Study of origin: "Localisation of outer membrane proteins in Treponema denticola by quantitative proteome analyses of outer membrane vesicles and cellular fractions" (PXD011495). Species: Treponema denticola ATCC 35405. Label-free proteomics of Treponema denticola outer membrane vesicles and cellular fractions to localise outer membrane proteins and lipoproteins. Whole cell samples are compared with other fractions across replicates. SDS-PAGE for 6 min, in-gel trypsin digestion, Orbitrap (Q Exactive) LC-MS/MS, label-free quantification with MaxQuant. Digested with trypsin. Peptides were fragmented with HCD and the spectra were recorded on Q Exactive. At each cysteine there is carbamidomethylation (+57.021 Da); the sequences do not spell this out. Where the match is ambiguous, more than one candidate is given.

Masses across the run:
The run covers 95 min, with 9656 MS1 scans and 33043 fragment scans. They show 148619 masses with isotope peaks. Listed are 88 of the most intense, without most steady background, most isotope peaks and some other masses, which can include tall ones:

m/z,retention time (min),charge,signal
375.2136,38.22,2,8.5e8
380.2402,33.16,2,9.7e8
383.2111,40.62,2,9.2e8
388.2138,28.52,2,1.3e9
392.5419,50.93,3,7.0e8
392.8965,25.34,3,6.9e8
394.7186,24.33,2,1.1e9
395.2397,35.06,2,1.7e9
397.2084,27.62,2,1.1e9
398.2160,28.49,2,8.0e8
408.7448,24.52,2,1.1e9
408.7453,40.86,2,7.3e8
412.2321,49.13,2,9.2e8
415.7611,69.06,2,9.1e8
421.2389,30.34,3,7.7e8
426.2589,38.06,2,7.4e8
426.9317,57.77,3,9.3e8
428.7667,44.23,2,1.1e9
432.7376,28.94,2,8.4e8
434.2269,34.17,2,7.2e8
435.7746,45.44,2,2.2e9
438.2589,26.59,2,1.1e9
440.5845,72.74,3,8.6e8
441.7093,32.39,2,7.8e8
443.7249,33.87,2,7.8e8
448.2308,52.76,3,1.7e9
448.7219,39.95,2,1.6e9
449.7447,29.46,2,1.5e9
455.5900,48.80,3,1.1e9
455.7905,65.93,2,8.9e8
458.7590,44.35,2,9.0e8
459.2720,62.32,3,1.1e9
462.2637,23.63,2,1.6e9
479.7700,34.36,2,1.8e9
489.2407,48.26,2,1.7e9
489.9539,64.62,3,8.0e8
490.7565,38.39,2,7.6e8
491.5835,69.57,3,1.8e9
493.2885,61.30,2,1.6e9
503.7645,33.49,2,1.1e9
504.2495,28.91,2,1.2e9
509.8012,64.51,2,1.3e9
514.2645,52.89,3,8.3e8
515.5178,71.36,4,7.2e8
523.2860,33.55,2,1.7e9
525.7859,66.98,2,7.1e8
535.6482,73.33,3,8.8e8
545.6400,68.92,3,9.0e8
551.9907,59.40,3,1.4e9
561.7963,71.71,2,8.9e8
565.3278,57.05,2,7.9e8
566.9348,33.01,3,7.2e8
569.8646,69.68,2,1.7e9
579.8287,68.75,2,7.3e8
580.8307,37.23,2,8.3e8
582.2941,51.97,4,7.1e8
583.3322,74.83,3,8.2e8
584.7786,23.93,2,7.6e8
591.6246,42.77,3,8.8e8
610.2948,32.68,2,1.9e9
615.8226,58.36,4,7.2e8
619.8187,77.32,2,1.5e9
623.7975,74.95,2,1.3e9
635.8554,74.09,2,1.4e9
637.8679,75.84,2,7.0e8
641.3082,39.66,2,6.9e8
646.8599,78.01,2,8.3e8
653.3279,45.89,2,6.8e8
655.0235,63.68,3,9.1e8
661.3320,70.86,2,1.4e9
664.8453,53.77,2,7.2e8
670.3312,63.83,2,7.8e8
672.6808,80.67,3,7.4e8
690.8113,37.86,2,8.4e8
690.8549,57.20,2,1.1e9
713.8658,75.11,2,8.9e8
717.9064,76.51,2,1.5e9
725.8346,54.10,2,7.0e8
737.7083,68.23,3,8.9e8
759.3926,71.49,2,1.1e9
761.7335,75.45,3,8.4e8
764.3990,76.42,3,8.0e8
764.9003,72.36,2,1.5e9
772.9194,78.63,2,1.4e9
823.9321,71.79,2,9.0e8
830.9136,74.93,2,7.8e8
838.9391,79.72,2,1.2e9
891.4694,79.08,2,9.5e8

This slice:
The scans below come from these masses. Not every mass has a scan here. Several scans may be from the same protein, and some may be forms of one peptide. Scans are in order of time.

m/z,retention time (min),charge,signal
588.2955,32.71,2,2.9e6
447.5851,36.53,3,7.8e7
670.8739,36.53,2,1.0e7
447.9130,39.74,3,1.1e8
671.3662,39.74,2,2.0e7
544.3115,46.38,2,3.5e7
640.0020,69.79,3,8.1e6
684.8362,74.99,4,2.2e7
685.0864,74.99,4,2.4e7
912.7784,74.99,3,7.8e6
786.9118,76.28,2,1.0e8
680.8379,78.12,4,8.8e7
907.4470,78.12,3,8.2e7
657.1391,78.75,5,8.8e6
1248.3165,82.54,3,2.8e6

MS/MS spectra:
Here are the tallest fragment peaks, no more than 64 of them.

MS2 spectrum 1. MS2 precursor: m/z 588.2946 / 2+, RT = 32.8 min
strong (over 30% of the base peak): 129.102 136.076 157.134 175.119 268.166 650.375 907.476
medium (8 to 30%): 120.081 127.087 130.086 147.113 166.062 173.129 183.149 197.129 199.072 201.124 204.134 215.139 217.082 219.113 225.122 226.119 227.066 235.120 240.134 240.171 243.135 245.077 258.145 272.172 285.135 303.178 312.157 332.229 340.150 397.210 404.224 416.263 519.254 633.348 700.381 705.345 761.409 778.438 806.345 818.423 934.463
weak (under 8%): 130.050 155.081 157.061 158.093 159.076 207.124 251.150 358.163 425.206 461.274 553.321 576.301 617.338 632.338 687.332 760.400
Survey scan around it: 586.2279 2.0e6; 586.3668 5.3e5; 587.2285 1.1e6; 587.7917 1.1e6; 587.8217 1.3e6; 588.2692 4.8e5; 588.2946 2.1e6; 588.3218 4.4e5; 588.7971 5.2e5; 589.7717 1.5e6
Fragment assignments:
| m/z | ion |
|---|---|
| 129.10 | y1-H2O |
| 130.05 | a1 |
| 130.09 | y1-NH3 |
| 147.11 | y1 |
| 204.13 | y2 |
| 217.08 | a2 |
| 227.07 | b2-H2O |
| 245.08 | b2 |
| 332.23 | y3 |
| 340.15 | b3-H2O |
| 358.16 | b3 |
| 461.27 | y4 |
| 576.30 | y5 |
| 687.33 | y6-H2O |
| 705.35 | y6 |
| 818.42 | y7 |
Rank 1: [Acetyl]-DSLIEDEKGK [65%]
From: 5'-nucleotidase family protein (TDE_2257, Q73KG1), if the peptide is right

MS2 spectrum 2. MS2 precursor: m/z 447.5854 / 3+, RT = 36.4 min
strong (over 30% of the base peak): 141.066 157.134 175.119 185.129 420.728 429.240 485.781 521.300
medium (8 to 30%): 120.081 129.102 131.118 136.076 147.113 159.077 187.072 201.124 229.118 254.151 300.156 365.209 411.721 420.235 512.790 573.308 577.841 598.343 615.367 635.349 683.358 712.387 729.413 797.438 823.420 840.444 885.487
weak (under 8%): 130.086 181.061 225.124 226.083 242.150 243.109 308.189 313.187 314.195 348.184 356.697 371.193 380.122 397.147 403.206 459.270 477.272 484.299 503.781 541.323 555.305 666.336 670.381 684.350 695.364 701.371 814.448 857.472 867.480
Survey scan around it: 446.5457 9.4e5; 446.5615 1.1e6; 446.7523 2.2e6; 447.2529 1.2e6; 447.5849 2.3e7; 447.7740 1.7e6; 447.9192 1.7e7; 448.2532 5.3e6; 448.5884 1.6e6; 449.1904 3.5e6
Fragment assignments:
| m/z | ion |
|---|---|
| 157.13 | IA-CO internal |
| 159.08 | a2 |
| 175.12 | y1 |
| 185.13 | IA internal |
| 187.07 | b2 |
| 201.12 | DI-CO internal |
| 229.12 | DI internal |
| 242.15 | IQ internal |
| 243.11 | QN internal |
| 300.16 | b3 |
| 308.19 | y6²⁺ |
| 313.19 | AIQ internal |
| 314.20 | y2-NH3 |
| 356.70 | y7-NH3²⁺ |
| 365.21 | y7²⁺ |
| 371.19 | b4 |
| 420.73 | y8-NH3²⁺ |
| 429.24 | y8²⁺ |
| 477.27 | y9-NH3²⁺ |
| 484.30 | y4-NH3 |
| 485.78 | y9²⁺ |
| 512.79 | y10-NH3²⁺ |
| 521.30 | y10²⁺ |
| 541.32 | y5-NH3 |
| 577.84 | y11²⁺ |
| 598.34 | y6-NH3 |
| 615.37 | y6 |
| 712.39 | y7-NH3 |
| 729.41 | y7 |
| 840.44 | y8-NH3 |
| 857.47 | y8 |
Rank 1: ADIAIQNGGGLRR [99%]
From: 5'-nucleotidase family protein (TDE_2257, Q73KG1)

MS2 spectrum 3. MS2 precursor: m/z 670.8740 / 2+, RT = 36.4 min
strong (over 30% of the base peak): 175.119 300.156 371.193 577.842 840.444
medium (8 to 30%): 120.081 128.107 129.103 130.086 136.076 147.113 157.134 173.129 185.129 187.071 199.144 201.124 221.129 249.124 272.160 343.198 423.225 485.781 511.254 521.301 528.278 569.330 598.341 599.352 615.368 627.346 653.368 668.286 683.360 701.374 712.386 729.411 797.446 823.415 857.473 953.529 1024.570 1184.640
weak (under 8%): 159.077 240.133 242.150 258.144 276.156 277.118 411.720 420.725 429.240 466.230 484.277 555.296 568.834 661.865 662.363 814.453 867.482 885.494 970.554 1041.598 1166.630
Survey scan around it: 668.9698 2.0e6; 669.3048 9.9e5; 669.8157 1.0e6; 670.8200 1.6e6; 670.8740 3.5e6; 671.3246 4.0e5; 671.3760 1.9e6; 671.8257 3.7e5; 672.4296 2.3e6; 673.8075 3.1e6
Same neutral mass as scan 2, at another charge and at about the same time. Shared peaks include that scan's y1, y6, y7, y8, y8²⁺, y9²⁺, y10²⁺ and y11²⁺.
Fragment assignments:
| m/z | ion |
|---|---|
| 157.13 | IA-CO internal |
| 159.08 | a2 |
| 175.12 | y1 |
| 185.13 | IA internal |
| 187.07 | b2 |
| 242.15 | IQ internal |
| 272.16 | a3 |
| 300.16 | b3 |
| 343.20 | a4 |
| 371.19 | b4 |
| 420.73 | y8-NH3²⁺ |
| 429.24 | y8²⁺ |
| 484.28 | b5 |
| 485.78 | y9²⁺ |
| 521.30 | y10²⁺ |
| 569.33 | y11-NH3²⁺ |
| 577.84 | y11²⁺ |
| 598.34 | y6-NH3 |
| 615.37 | y6 |
| 661.87 | p-H2O²⁺ |
| 662.36 | p-NH3²⁺ |
| 712.39 | y7-NH3 |
| 729.41 | y7 |
| 840.44 | y8-NH3 |
| 857.47 | y8 |
| 953.53 | y9-NH3 |
| 970.55 | y9 |
| 1024.57 | y10-NH3 |
| 1041.60 | y10 |
| 1166.63 | b12 |
Rank 1: ADIAIQNGGGLRR [99%]
From: 5'-nucleotidase family protein (TDE_2257, Q73KG1)

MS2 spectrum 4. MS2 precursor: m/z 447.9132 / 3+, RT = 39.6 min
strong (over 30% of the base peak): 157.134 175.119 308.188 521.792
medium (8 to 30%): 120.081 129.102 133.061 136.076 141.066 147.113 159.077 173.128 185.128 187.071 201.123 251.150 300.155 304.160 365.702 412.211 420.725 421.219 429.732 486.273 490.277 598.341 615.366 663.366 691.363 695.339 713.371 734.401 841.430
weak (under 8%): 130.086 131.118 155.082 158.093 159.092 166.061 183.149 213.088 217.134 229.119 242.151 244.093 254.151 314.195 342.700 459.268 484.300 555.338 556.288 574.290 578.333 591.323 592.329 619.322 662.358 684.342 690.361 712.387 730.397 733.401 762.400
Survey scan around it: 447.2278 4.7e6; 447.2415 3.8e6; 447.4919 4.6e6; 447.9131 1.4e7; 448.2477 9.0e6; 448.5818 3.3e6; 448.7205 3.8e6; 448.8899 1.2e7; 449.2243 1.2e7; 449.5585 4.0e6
Compared with scan 2, this peptide measures about 0.98 Da heavier. Recurring here: that scan's b2, b3, y1, y6 and y6²⁺. Moved by the same mass, divided by the ion's charge: scan 2's y7 to 730.40, y7²⁺ to 365.70, y8²⁺ to 429.73, y9²⁺ to 486.27, y10²⁺ to 521.79.
Fragment assignments:
| m/z | ion |
|---|---|
| 157.13 | IA-CO internal |
| 158.09 | y1-NH3 |
| 159.08 | a2 |
| 175.12 | y1 |
| 185.13 | IA internal |
| 187.07 | b2 |
| 201.12 | DI-CO internal |
| 229.12 | DI internal |
| 242.15 | IQ internal |
| 244.09 | QN[Deamidated] internal |
| 300.16 | b3 |
| 308.19 | y6²⁺ |
| 314.20 | y2-NH3 |
| 365.70 | y7²⁺ |
| 421.22 | y8-NH3²⁺ |
| 429.73 | y8²⁺ |
| 484.30 | y4-NH3 |
| 486.27 | y9²⁺ |
| 521.79 | y10²⁺ |
| 578.33 | y11²⁺ |
| 598.34 | y6-NH3 |
| 615.37 | y6 |
| 713.37 | y7-NH3 |
| 730.40 | y7 |
| 841.43 | y8-NH3 |
Rank 1: ADIAIQN[Deamidated]GGGLRR [99%]
From: 5'-nucleotidase family protein (TDE_2257, Q73KG1)

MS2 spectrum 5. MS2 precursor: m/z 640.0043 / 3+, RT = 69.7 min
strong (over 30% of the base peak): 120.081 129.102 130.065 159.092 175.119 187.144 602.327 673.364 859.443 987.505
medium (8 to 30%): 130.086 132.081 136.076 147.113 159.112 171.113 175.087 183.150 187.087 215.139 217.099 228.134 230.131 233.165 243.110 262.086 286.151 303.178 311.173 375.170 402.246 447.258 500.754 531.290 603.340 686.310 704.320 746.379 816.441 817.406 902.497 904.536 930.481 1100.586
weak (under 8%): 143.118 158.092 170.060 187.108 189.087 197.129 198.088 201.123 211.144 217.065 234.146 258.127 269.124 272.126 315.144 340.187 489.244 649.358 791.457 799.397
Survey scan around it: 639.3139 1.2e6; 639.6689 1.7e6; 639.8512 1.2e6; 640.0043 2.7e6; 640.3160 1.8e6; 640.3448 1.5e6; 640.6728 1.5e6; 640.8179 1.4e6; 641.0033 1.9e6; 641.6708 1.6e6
Fragment assignments:
| m/z | ion |
|---|---|
| 143.12 | LG-CO internal |
| 158.09 | y1-NH3 |
| 159.09 | imm W |
| 171.11 | LG internal |
| 175.12 | y1 |
| 187.14 | TL-CO internal |
| 189.09 | a2 |
| 197.13 | TL-H2O internal |
| 215.14 | TL internal |
| 228.13 | VQ internal |
| 272.13 | AAE internal |
| 286.15 | y2-NH3 |
| 303.18 | y2 |
| 315.14 | GAW internal |
| 402.25 | y3 |
| 531.29 | y4 |
| 602.33 | y5 |
| 673.36 | y6 |
| 686.31 | b7-H2O |
| 704.32 | b7 |
| 799.40 | b8-H2O |
| 817.41 | b8 |
| 859.44 | y7 |
| 902.50 | a9 |
| 930.48 | b9 |
| 987.51 | b10 |
| 1100.59 | y10 |
Rank 1: SEKGSNTLLGAWAAEVQR as its M+1 isotope [90%]
From: 5'-nucleotidase family protein (TDE_2257, Q73KG1)

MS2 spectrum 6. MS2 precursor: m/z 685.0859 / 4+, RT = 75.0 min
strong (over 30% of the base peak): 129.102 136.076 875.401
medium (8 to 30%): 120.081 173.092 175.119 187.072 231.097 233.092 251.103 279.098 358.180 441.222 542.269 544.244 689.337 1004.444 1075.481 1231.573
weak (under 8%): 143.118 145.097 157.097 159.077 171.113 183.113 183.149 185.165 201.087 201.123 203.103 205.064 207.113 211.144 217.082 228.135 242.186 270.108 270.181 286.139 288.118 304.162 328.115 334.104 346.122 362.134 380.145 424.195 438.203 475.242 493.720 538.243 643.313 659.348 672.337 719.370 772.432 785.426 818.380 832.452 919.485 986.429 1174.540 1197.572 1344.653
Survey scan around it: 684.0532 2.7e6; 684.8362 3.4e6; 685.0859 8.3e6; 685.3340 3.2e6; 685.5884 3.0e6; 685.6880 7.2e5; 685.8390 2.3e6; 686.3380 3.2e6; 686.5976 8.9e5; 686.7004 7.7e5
Fragment assignments:
| m/z | ion |
|---|---|
| 120.08 | imm F |
| 129.10 | GV-CO internal |
| 136.08 | imm Y |
| 143.12 | IG-CO internal |
| 157.10 | GV internal |
| 159.08 | GE-CO internal |
| 171.11 | IG internal |
| 173.09 | AE-CO internal |
| 175.12 | y1 |
| 183.15 | PI-CO internal |
| 187.07 | GE internal |
| 201.09 | AE internal |
| 203.10 | TE-CO internal |
| 205.06 | M[Oxidation]G internal |
| 211.14 | PI internal |
| 217.08 | DT internal |
| 228.14 | GVA internal |
| 231.10 | TE internal |
| 242.19 | LK internal |
| 251.10 | a2 |
| 270.18 | VIG internal |
| 279.10 | b2 |
| 286.14 | GEV internal |
| 304.16 | y2 |
| 328.12 | DTE-H2O internal |
| 334.10 | M[Oxidation]GE internal |
| 346.12 | DTE internal |
| 358.18 | PIM[Oxidation] internal |
| 362.13 | b3-H2O |
| 380.15 | b3 |
| 424.20 | y3-NH3 |
| 438.20 | y7²⁺ |
| 441.22 | y3 |
| 493.72 | y8-H2O²⁺ |
| 538.24 | y9²⁺ |
| 542.27 | y4 |
| 544.24 | PIM[Oxidation]GE internal |
| 643.31 | PIM[Oxidation]GEV internal |
| 689.34 | y5 |
| 818.38 | y6 |
| 875.40 | y7 |
| 986.43 | y8-H2O |
| 1004.44 | y8 |
| 1075.48 | y9 |
| 1174.54 | y10 |
| 1231.57 | y11 |
| 1344.65 | y12 |
Rank 1: YDTELKPIM[Oxidation]GEVIGVAEGEFTHER as its M+1 isotope [98%]
From: 5'-nucleotidase family protein (TDE_2257, Q73KG1)

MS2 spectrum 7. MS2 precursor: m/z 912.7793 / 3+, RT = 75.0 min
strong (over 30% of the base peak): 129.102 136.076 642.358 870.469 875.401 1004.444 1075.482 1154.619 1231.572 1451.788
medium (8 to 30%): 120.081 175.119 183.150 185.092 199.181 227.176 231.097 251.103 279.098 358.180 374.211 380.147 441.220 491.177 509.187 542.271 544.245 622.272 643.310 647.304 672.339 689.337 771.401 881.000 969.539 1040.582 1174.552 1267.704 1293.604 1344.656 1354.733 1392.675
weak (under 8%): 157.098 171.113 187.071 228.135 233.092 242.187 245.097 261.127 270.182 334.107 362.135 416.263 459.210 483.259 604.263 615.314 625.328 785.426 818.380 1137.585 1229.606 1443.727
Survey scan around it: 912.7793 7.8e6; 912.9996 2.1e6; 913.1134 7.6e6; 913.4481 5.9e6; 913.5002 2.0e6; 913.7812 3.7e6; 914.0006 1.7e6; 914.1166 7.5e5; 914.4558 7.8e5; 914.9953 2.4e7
Fragment assignments:
| m/z | ion |
|---|---|
| 120.08 | imm F |
| 129.10 | GV-CO internal |
| 136.08 | imm Y |
| 157.10 | GV internal |
| 171.11 | IG internal |
| 175.12 | y1 |
| 187.07 | GE internal |
| 228.14 | GVA internal |
| 231.10 | TE internal |
| 242.19 | LK internal |
| 251.10 | a2 |
| 261.13 | IM[Oxidation] internal |
| 270.18 | VIG internal |
| 279.10 | b2 |
| 334.11 | M[Oxidation]GE internal |
| 358.18 | PIM[Oxidation] internal |
| 362.14 | b3-H2O |
| 380.15 | b3 |
| 441.22 | y3 |
| 459.21 | DTEL internal |
| 491.18 | b4-H2O |
| 509.19 | b4 |
| 542.27 | y4 |
| 544.25 | PIM[Oxidation]GE internal |
| 604.26 | b5-H2O |
| 622.27 | b5 |
| 643.31 | PIM[Oxidation]GEV internal |
| 647.30 | b11²⁺ |
| 689.34 | y5 |
| 818.38 | y6 |
| 875.40 | y7 |
| 1004.44 | y8 |
| 1075.48 | y9 |
| 1174.55 | y10 |
| 1229.61 | b11-CH4SO |
| 1231.57 | y11 |
| 1293.60 | b11 |
| 1344.66 | y12 |
| 1392.68 | b12 |
| 1443.73 | y13 |
Rank 1: YDTELKPIM[Oxidation]GEVIGVAEGEFTHER [99%]
From: 5'-nucleotidase family protein (TDE_2257, Q73KG1)

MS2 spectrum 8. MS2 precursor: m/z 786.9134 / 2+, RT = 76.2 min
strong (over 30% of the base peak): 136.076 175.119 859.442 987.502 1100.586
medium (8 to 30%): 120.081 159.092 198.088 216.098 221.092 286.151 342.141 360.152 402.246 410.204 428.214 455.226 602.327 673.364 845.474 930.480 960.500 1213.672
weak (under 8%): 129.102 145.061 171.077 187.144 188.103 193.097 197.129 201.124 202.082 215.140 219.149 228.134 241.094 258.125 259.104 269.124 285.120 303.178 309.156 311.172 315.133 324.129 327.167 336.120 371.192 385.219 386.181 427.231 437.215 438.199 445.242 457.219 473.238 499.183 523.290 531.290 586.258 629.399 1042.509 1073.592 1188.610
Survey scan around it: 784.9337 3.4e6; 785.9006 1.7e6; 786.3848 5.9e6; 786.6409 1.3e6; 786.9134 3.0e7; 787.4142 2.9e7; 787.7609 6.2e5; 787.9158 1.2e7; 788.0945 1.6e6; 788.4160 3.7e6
Fragment assignments:
| m/z | ion |
|---|---|
| 145.06 | b2 |
| 159.09 | imm W |
| 175.12 | y1 |
| 187.14 | TL-CO internal |
| 188.10 | NT-CO internal |
| 197.13 | TL-H2O internal |
| 198.09 | NT-H2O internal |
| 202.08 | SN internal |
| 215.14 | TL internal |
| 216.10 | NT internal |
| 228.13 | VQ internal |
| 241.09 | b3-H2O |
| 258.13 | AW internal |
| 259.10 | b3 |
| 286.15 | y2-NH3 |
| 303.18 | y2 |
| 342.14 | b4-H2O |
| 360.15 | b4 |
| 371.19 | AAEV internal |
| 385.22 | y3-NH3 |
| 386.18 | GAWA internal |
| 402.25 | y3 |
| 428.21 | AEVQ internal |
| 445.24 | a5 |
| 455.23 | b5-H2O |
| 473.24 | b5 |
| 531.29 | y4 |
| 602.33 | y5 |
| 673.36 | y6 |
| 859.44 | y7 |
| 930.48 | y8 |
| 987.50 | y9 |
| 1100.59 | y10 |
| 1213.67 | y11 |
Rank 1: GSNTLLGAWAAEVQR [99%]
From: 5'-nucleotidase family protein (TDE_2257, Q73KG1)

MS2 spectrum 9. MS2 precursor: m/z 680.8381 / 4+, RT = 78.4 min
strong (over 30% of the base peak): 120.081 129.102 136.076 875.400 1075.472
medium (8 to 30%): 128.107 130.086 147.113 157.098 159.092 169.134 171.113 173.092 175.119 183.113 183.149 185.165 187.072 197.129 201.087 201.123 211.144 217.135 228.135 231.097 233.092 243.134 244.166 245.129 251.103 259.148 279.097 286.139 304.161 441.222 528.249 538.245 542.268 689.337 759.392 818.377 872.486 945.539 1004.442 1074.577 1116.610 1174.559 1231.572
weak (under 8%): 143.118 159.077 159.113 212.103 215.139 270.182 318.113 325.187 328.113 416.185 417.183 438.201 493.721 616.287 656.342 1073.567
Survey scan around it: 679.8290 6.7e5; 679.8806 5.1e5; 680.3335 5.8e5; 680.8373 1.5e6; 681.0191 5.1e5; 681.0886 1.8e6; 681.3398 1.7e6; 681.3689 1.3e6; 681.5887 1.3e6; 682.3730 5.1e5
Against scan 7, the neutral mass is about 15.99 Da lighter. Shared peaks include scan 7's y4, y5, y6, y7, y8, y9, y10 and y11.
Fragment assignments:
| m/z | ion |
|---|---|
| 120.08 | imm F |
| 129.10 | GV-CO internal |
| 136.08 | imm Y |
| 143.12 | IG-CO internal |
| 157.10 | GV internal |
| 159.08 | GE-CO internal |
| 171.11 | IG internal |
| 173.09 | AE-CO internal |
| 175.12 | y1 |
| 183.15 | PI-CO internal |
| 187.07 | GE internal |
| 201.09 | AE internal |
| 211.14 | PI internal |
| 215.14 | EL-CO internal |
| 217.14 | IM-CO internal |
| 228.14 | GVA internal |
| 231.10 | TE internal |
| 243.13 | EL internal |
| 245.13 | IM internal |
| 251.10 | a2 |
| 270.18 | VIG internal |
| 279.10 | b2 |
| 286.14 | GEV internal |
| 304.16 | y2 |
| 318.11 | MGE internal |
| 417.18 | MGEV internal |
| 438.20 | y7²⁺ |
| 441.22 | y3 |
| 493.72 | y8-H2O²⁺ |
| 528.25 | PIMGE internal |
| 538.25 | y9²⁺ |
| 542.27 | y4 |
| 616.29 | y11²⁺ |
| 689.34 | y5 |
| 818.38 | y6 |
| 875.40 | y7 |
| 1004.44 | y8 |
| 1075.47 | y9 |
| 1174.56 | y10 |
| 1231.57 | y11 |
Rank 1: YDTELKPIMGEVIGVAEGEFTHER [99%]
From: 5'-nucleotidase family protein (TDE_2257, Q73KG1)

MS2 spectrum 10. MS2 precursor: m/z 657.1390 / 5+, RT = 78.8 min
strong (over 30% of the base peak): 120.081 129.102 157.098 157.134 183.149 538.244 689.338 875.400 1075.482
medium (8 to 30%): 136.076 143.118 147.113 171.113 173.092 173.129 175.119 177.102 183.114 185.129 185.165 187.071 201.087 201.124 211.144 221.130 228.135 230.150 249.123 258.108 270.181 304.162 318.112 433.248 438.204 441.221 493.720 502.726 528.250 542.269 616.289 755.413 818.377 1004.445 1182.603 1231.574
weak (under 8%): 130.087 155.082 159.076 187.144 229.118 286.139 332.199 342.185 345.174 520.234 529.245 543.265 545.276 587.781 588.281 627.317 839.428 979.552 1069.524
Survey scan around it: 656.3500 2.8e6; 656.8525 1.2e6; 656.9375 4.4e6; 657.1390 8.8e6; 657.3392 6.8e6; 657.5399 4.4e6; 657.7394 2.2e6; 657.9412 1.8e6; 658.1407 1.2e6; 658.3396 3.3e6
Fragment assignments:
| m/z | ion |
|---|---|
| 120.08 | imm F |
| 129.10 | GV-CO internal |
| 136.08 | imm Y |
| 143.12 | IG-CO internal |
| 157.10 | GV internal |
| 157.13 | a2 |
| 159.08 | GE-CO internal |
| 171.11 | IG internal |
| 173.09 | AE-CO internal |
| 175.12 | y1 |
| 183.15 | PI-CO internal |
| 185.13 | b2 |
| 187.07 | GE internal |
| 201.09 | AE internal |
| 201.12 | EV-CO internal |
| 211.14 | PI internal |
| 221.13 | FT-CO internal |
| 228.14 | GVA internal |
| 229.12 | EV internal |
| 230.15 | TK internal |
| 249.12 | FT internal |
| 258.11 | AEG internal |
| 270.18 | VIG internal |
| 286.14 | GEV internal |
| 304.16 | y2 |
| 318.11 | MGE internal |
| 332.20 | b3 |
| 342.19 | PIM internal |
| 345.17 | y5²⁺ |
| 433.25 | b4 |
| 438.20 | y7²⁺ |
| 441.22 | y3 |
| 493.72 | y8-H2O²⁺ |
| 502.73 | y8²⁺ |
| 528.25 | PIMGE internal |
| 538.24 | y9²⁺ |
| 542.27 | y4 |
| 587.78 | y10²⁺ |
| 588.28 | y10²⁺+i |
| 616.29 | y11²⁺ |
| 627.32 | PIMGEV internal |
| 689.34 | y5 |
| 818.38 | y6 |
| 839.43 | b7 |
| 875.40 | y7 |
| 1004.45 | y8 |
| 1069.52 | b9 |
| 1075.48 | y9 |
| 1182.60 | b10 |
| 1231.57 | y11 |
Rank 1: ALFTKYDTELKPIMGEVIGVAEGEFTHER as its M+1 isotope [99%]
From: 5'-nucleotidase family protein (TDE_2257, Q73KG1)

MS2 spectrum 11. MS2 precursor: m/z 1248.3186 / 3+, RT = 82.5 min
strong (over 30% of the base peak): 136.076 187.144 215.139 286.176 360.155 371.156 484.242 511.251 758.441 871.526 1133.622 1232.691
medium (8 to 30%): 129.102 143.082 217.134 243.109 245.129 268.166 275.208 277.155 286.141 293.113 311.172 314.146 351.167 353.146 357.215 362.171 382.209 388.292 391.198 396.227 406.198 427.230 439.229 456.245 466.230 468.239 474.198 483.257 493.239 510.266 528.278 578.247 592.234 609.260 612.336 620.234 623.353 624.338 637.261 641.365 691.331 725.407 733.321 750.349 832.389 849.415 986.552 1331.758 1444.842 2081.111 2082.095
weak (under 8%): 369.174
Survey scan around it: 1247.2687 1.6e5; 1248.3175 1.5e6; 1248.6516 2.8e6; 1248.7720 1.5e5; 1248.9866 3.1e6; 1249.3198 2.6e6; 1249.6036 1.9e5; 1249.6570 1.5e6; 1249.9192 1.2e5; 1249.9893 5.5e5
Fragment assignments:
| m/z | ion |
|---|---|
| 129.10 | y1-H2O |
| 136.08 | imm Y |
| 143.08 | AA internal |
| 187.14 | a2 |
| 215.14 | b2 |
| 217.13 | PF-CO internal |
| 243.11 | AGN internal |
| 245.13 | PF internal |
| 268.17 | b3-H2O |
| 275.21 | y2 |
| 277.16 | LY internal |
| 286.14 | GDL internal |
| 286.18 | b3 |
| 293.11 | YE internal |
| 314.15 | AAGN internal |
| 357.22 | b4 |
| 360.16 | PFD internal |
| 362.17 | VFD internal |
| 371.16 | PGSE internal |
| 388.29 | y3 |
| 391.20 | NYL internal |
| 396.23 | b5-H2O |
| 406.20 | LYE internal |
| 474.20 | PFDN internal |
| 484.24 | PGSEI internal |
| 510.27 | b6-H2O |
| 511.25 | b6-NH3 |
| 528.28 | b6 |
| 612.34 | PGSEIK internal |
| 623.35 | b7-H2O |
| 624.34 | b7-NH3 |
| 637.26 | PFDNY internal |
| 641.37 | b7 |
| 750.35 | PFDNYL internal |
| 758.44 | y7 |
| 871.53 | y8 |
| 986.55 | y9 |
| 1133.62 | y10 |
| 1232.69 | y11 |
| 1331.76 | y12 |
| 1444.84 | y13 |
| 2081.11 | y18 |
Rank 1: TLAAGNITVGDLYEIMPFDNYLVVFDLPGSEIKK [90%]
From: 5'-nucleotidase family protein (TDE_2257, Q73KG1)

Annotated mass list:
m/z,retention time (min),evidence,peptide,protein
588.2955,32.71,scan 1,[Acetyl]-DSLIEDEKGK (uncertain),"5'-nucleotidase family protein (Q73KG1), if the peptide is right"
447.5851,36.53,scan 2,ADIAIQNGGGLRR,5'-nucleotidase family protein (Q73KG1)
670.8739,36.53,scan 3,ADIAIQNGGGLRR,5'-nucleotidase family protein (Q73KG1)
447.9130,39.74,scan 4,ADIAIQN[Deamidated]GGGLRR,5'-nucleotidase family protein (Q73KG1)
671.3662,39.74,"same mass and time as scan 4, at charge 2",ADIAIQN[Deamidated]GGGLRR,5'-nucleotidase family protein (Q73KG1)
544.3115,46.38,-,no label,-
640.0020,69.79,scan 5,SEKGSNTLLGAWAAEVQR as its M+1 isotope,5'-nucleotidase family protein (Q73KG1)
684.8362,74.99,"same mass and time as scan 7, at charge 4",YDTELKPIM[Oxidation]GEVIGVAEGEFTHER,5'-nucleotidase family protein (Q73KG1)
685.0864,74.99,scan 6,YDTELKPIM[Oxidation]GEVIGVAEGEFTHER as its M+1 isotope,5'-nucleotidase family protein (Q73KG1)
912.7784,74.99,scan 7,YDTELKPIM[Oxidation]GEVIGVAEGEFTHER,5'-nucleotidase family protein (Q73KG1)
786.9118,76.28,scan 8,GSNTLLGAWAAEVQR,5'-nucleotidase family protein (Q73KG1)
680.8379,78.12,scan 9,YDTELKPIMGEVIGVAEGEFTHER,5'-nucleotidase family protein (Q73KG1)
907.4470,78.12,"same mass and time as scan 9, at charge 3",YDTELKPIMGEVIGVAEGEFTHER,5'-nucleotidase family protein (Q73KG1)
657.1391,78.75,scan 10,ALFTKYDTELKPIMGEVIGVAEGEFTHER as its M+1 isotope,5'-nucleotidase family protein (Q73KG1)
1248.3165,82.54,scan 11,TLAAGNITVGDLYEIMPFDNYLVVFDLPGSEIKK,5'-nucleotidase family protein (Q73KG1)

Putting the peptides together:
- Scans 2, 3, 4, 5, 6, 7, 8, 9, 10 and 11: 6 peptides of 5'-nucleotidase family protein (TDE_2257, Q73KG1). These scans cover residues 330-376 and 381-427 of its 533 residues. Scan 1 may belong here too.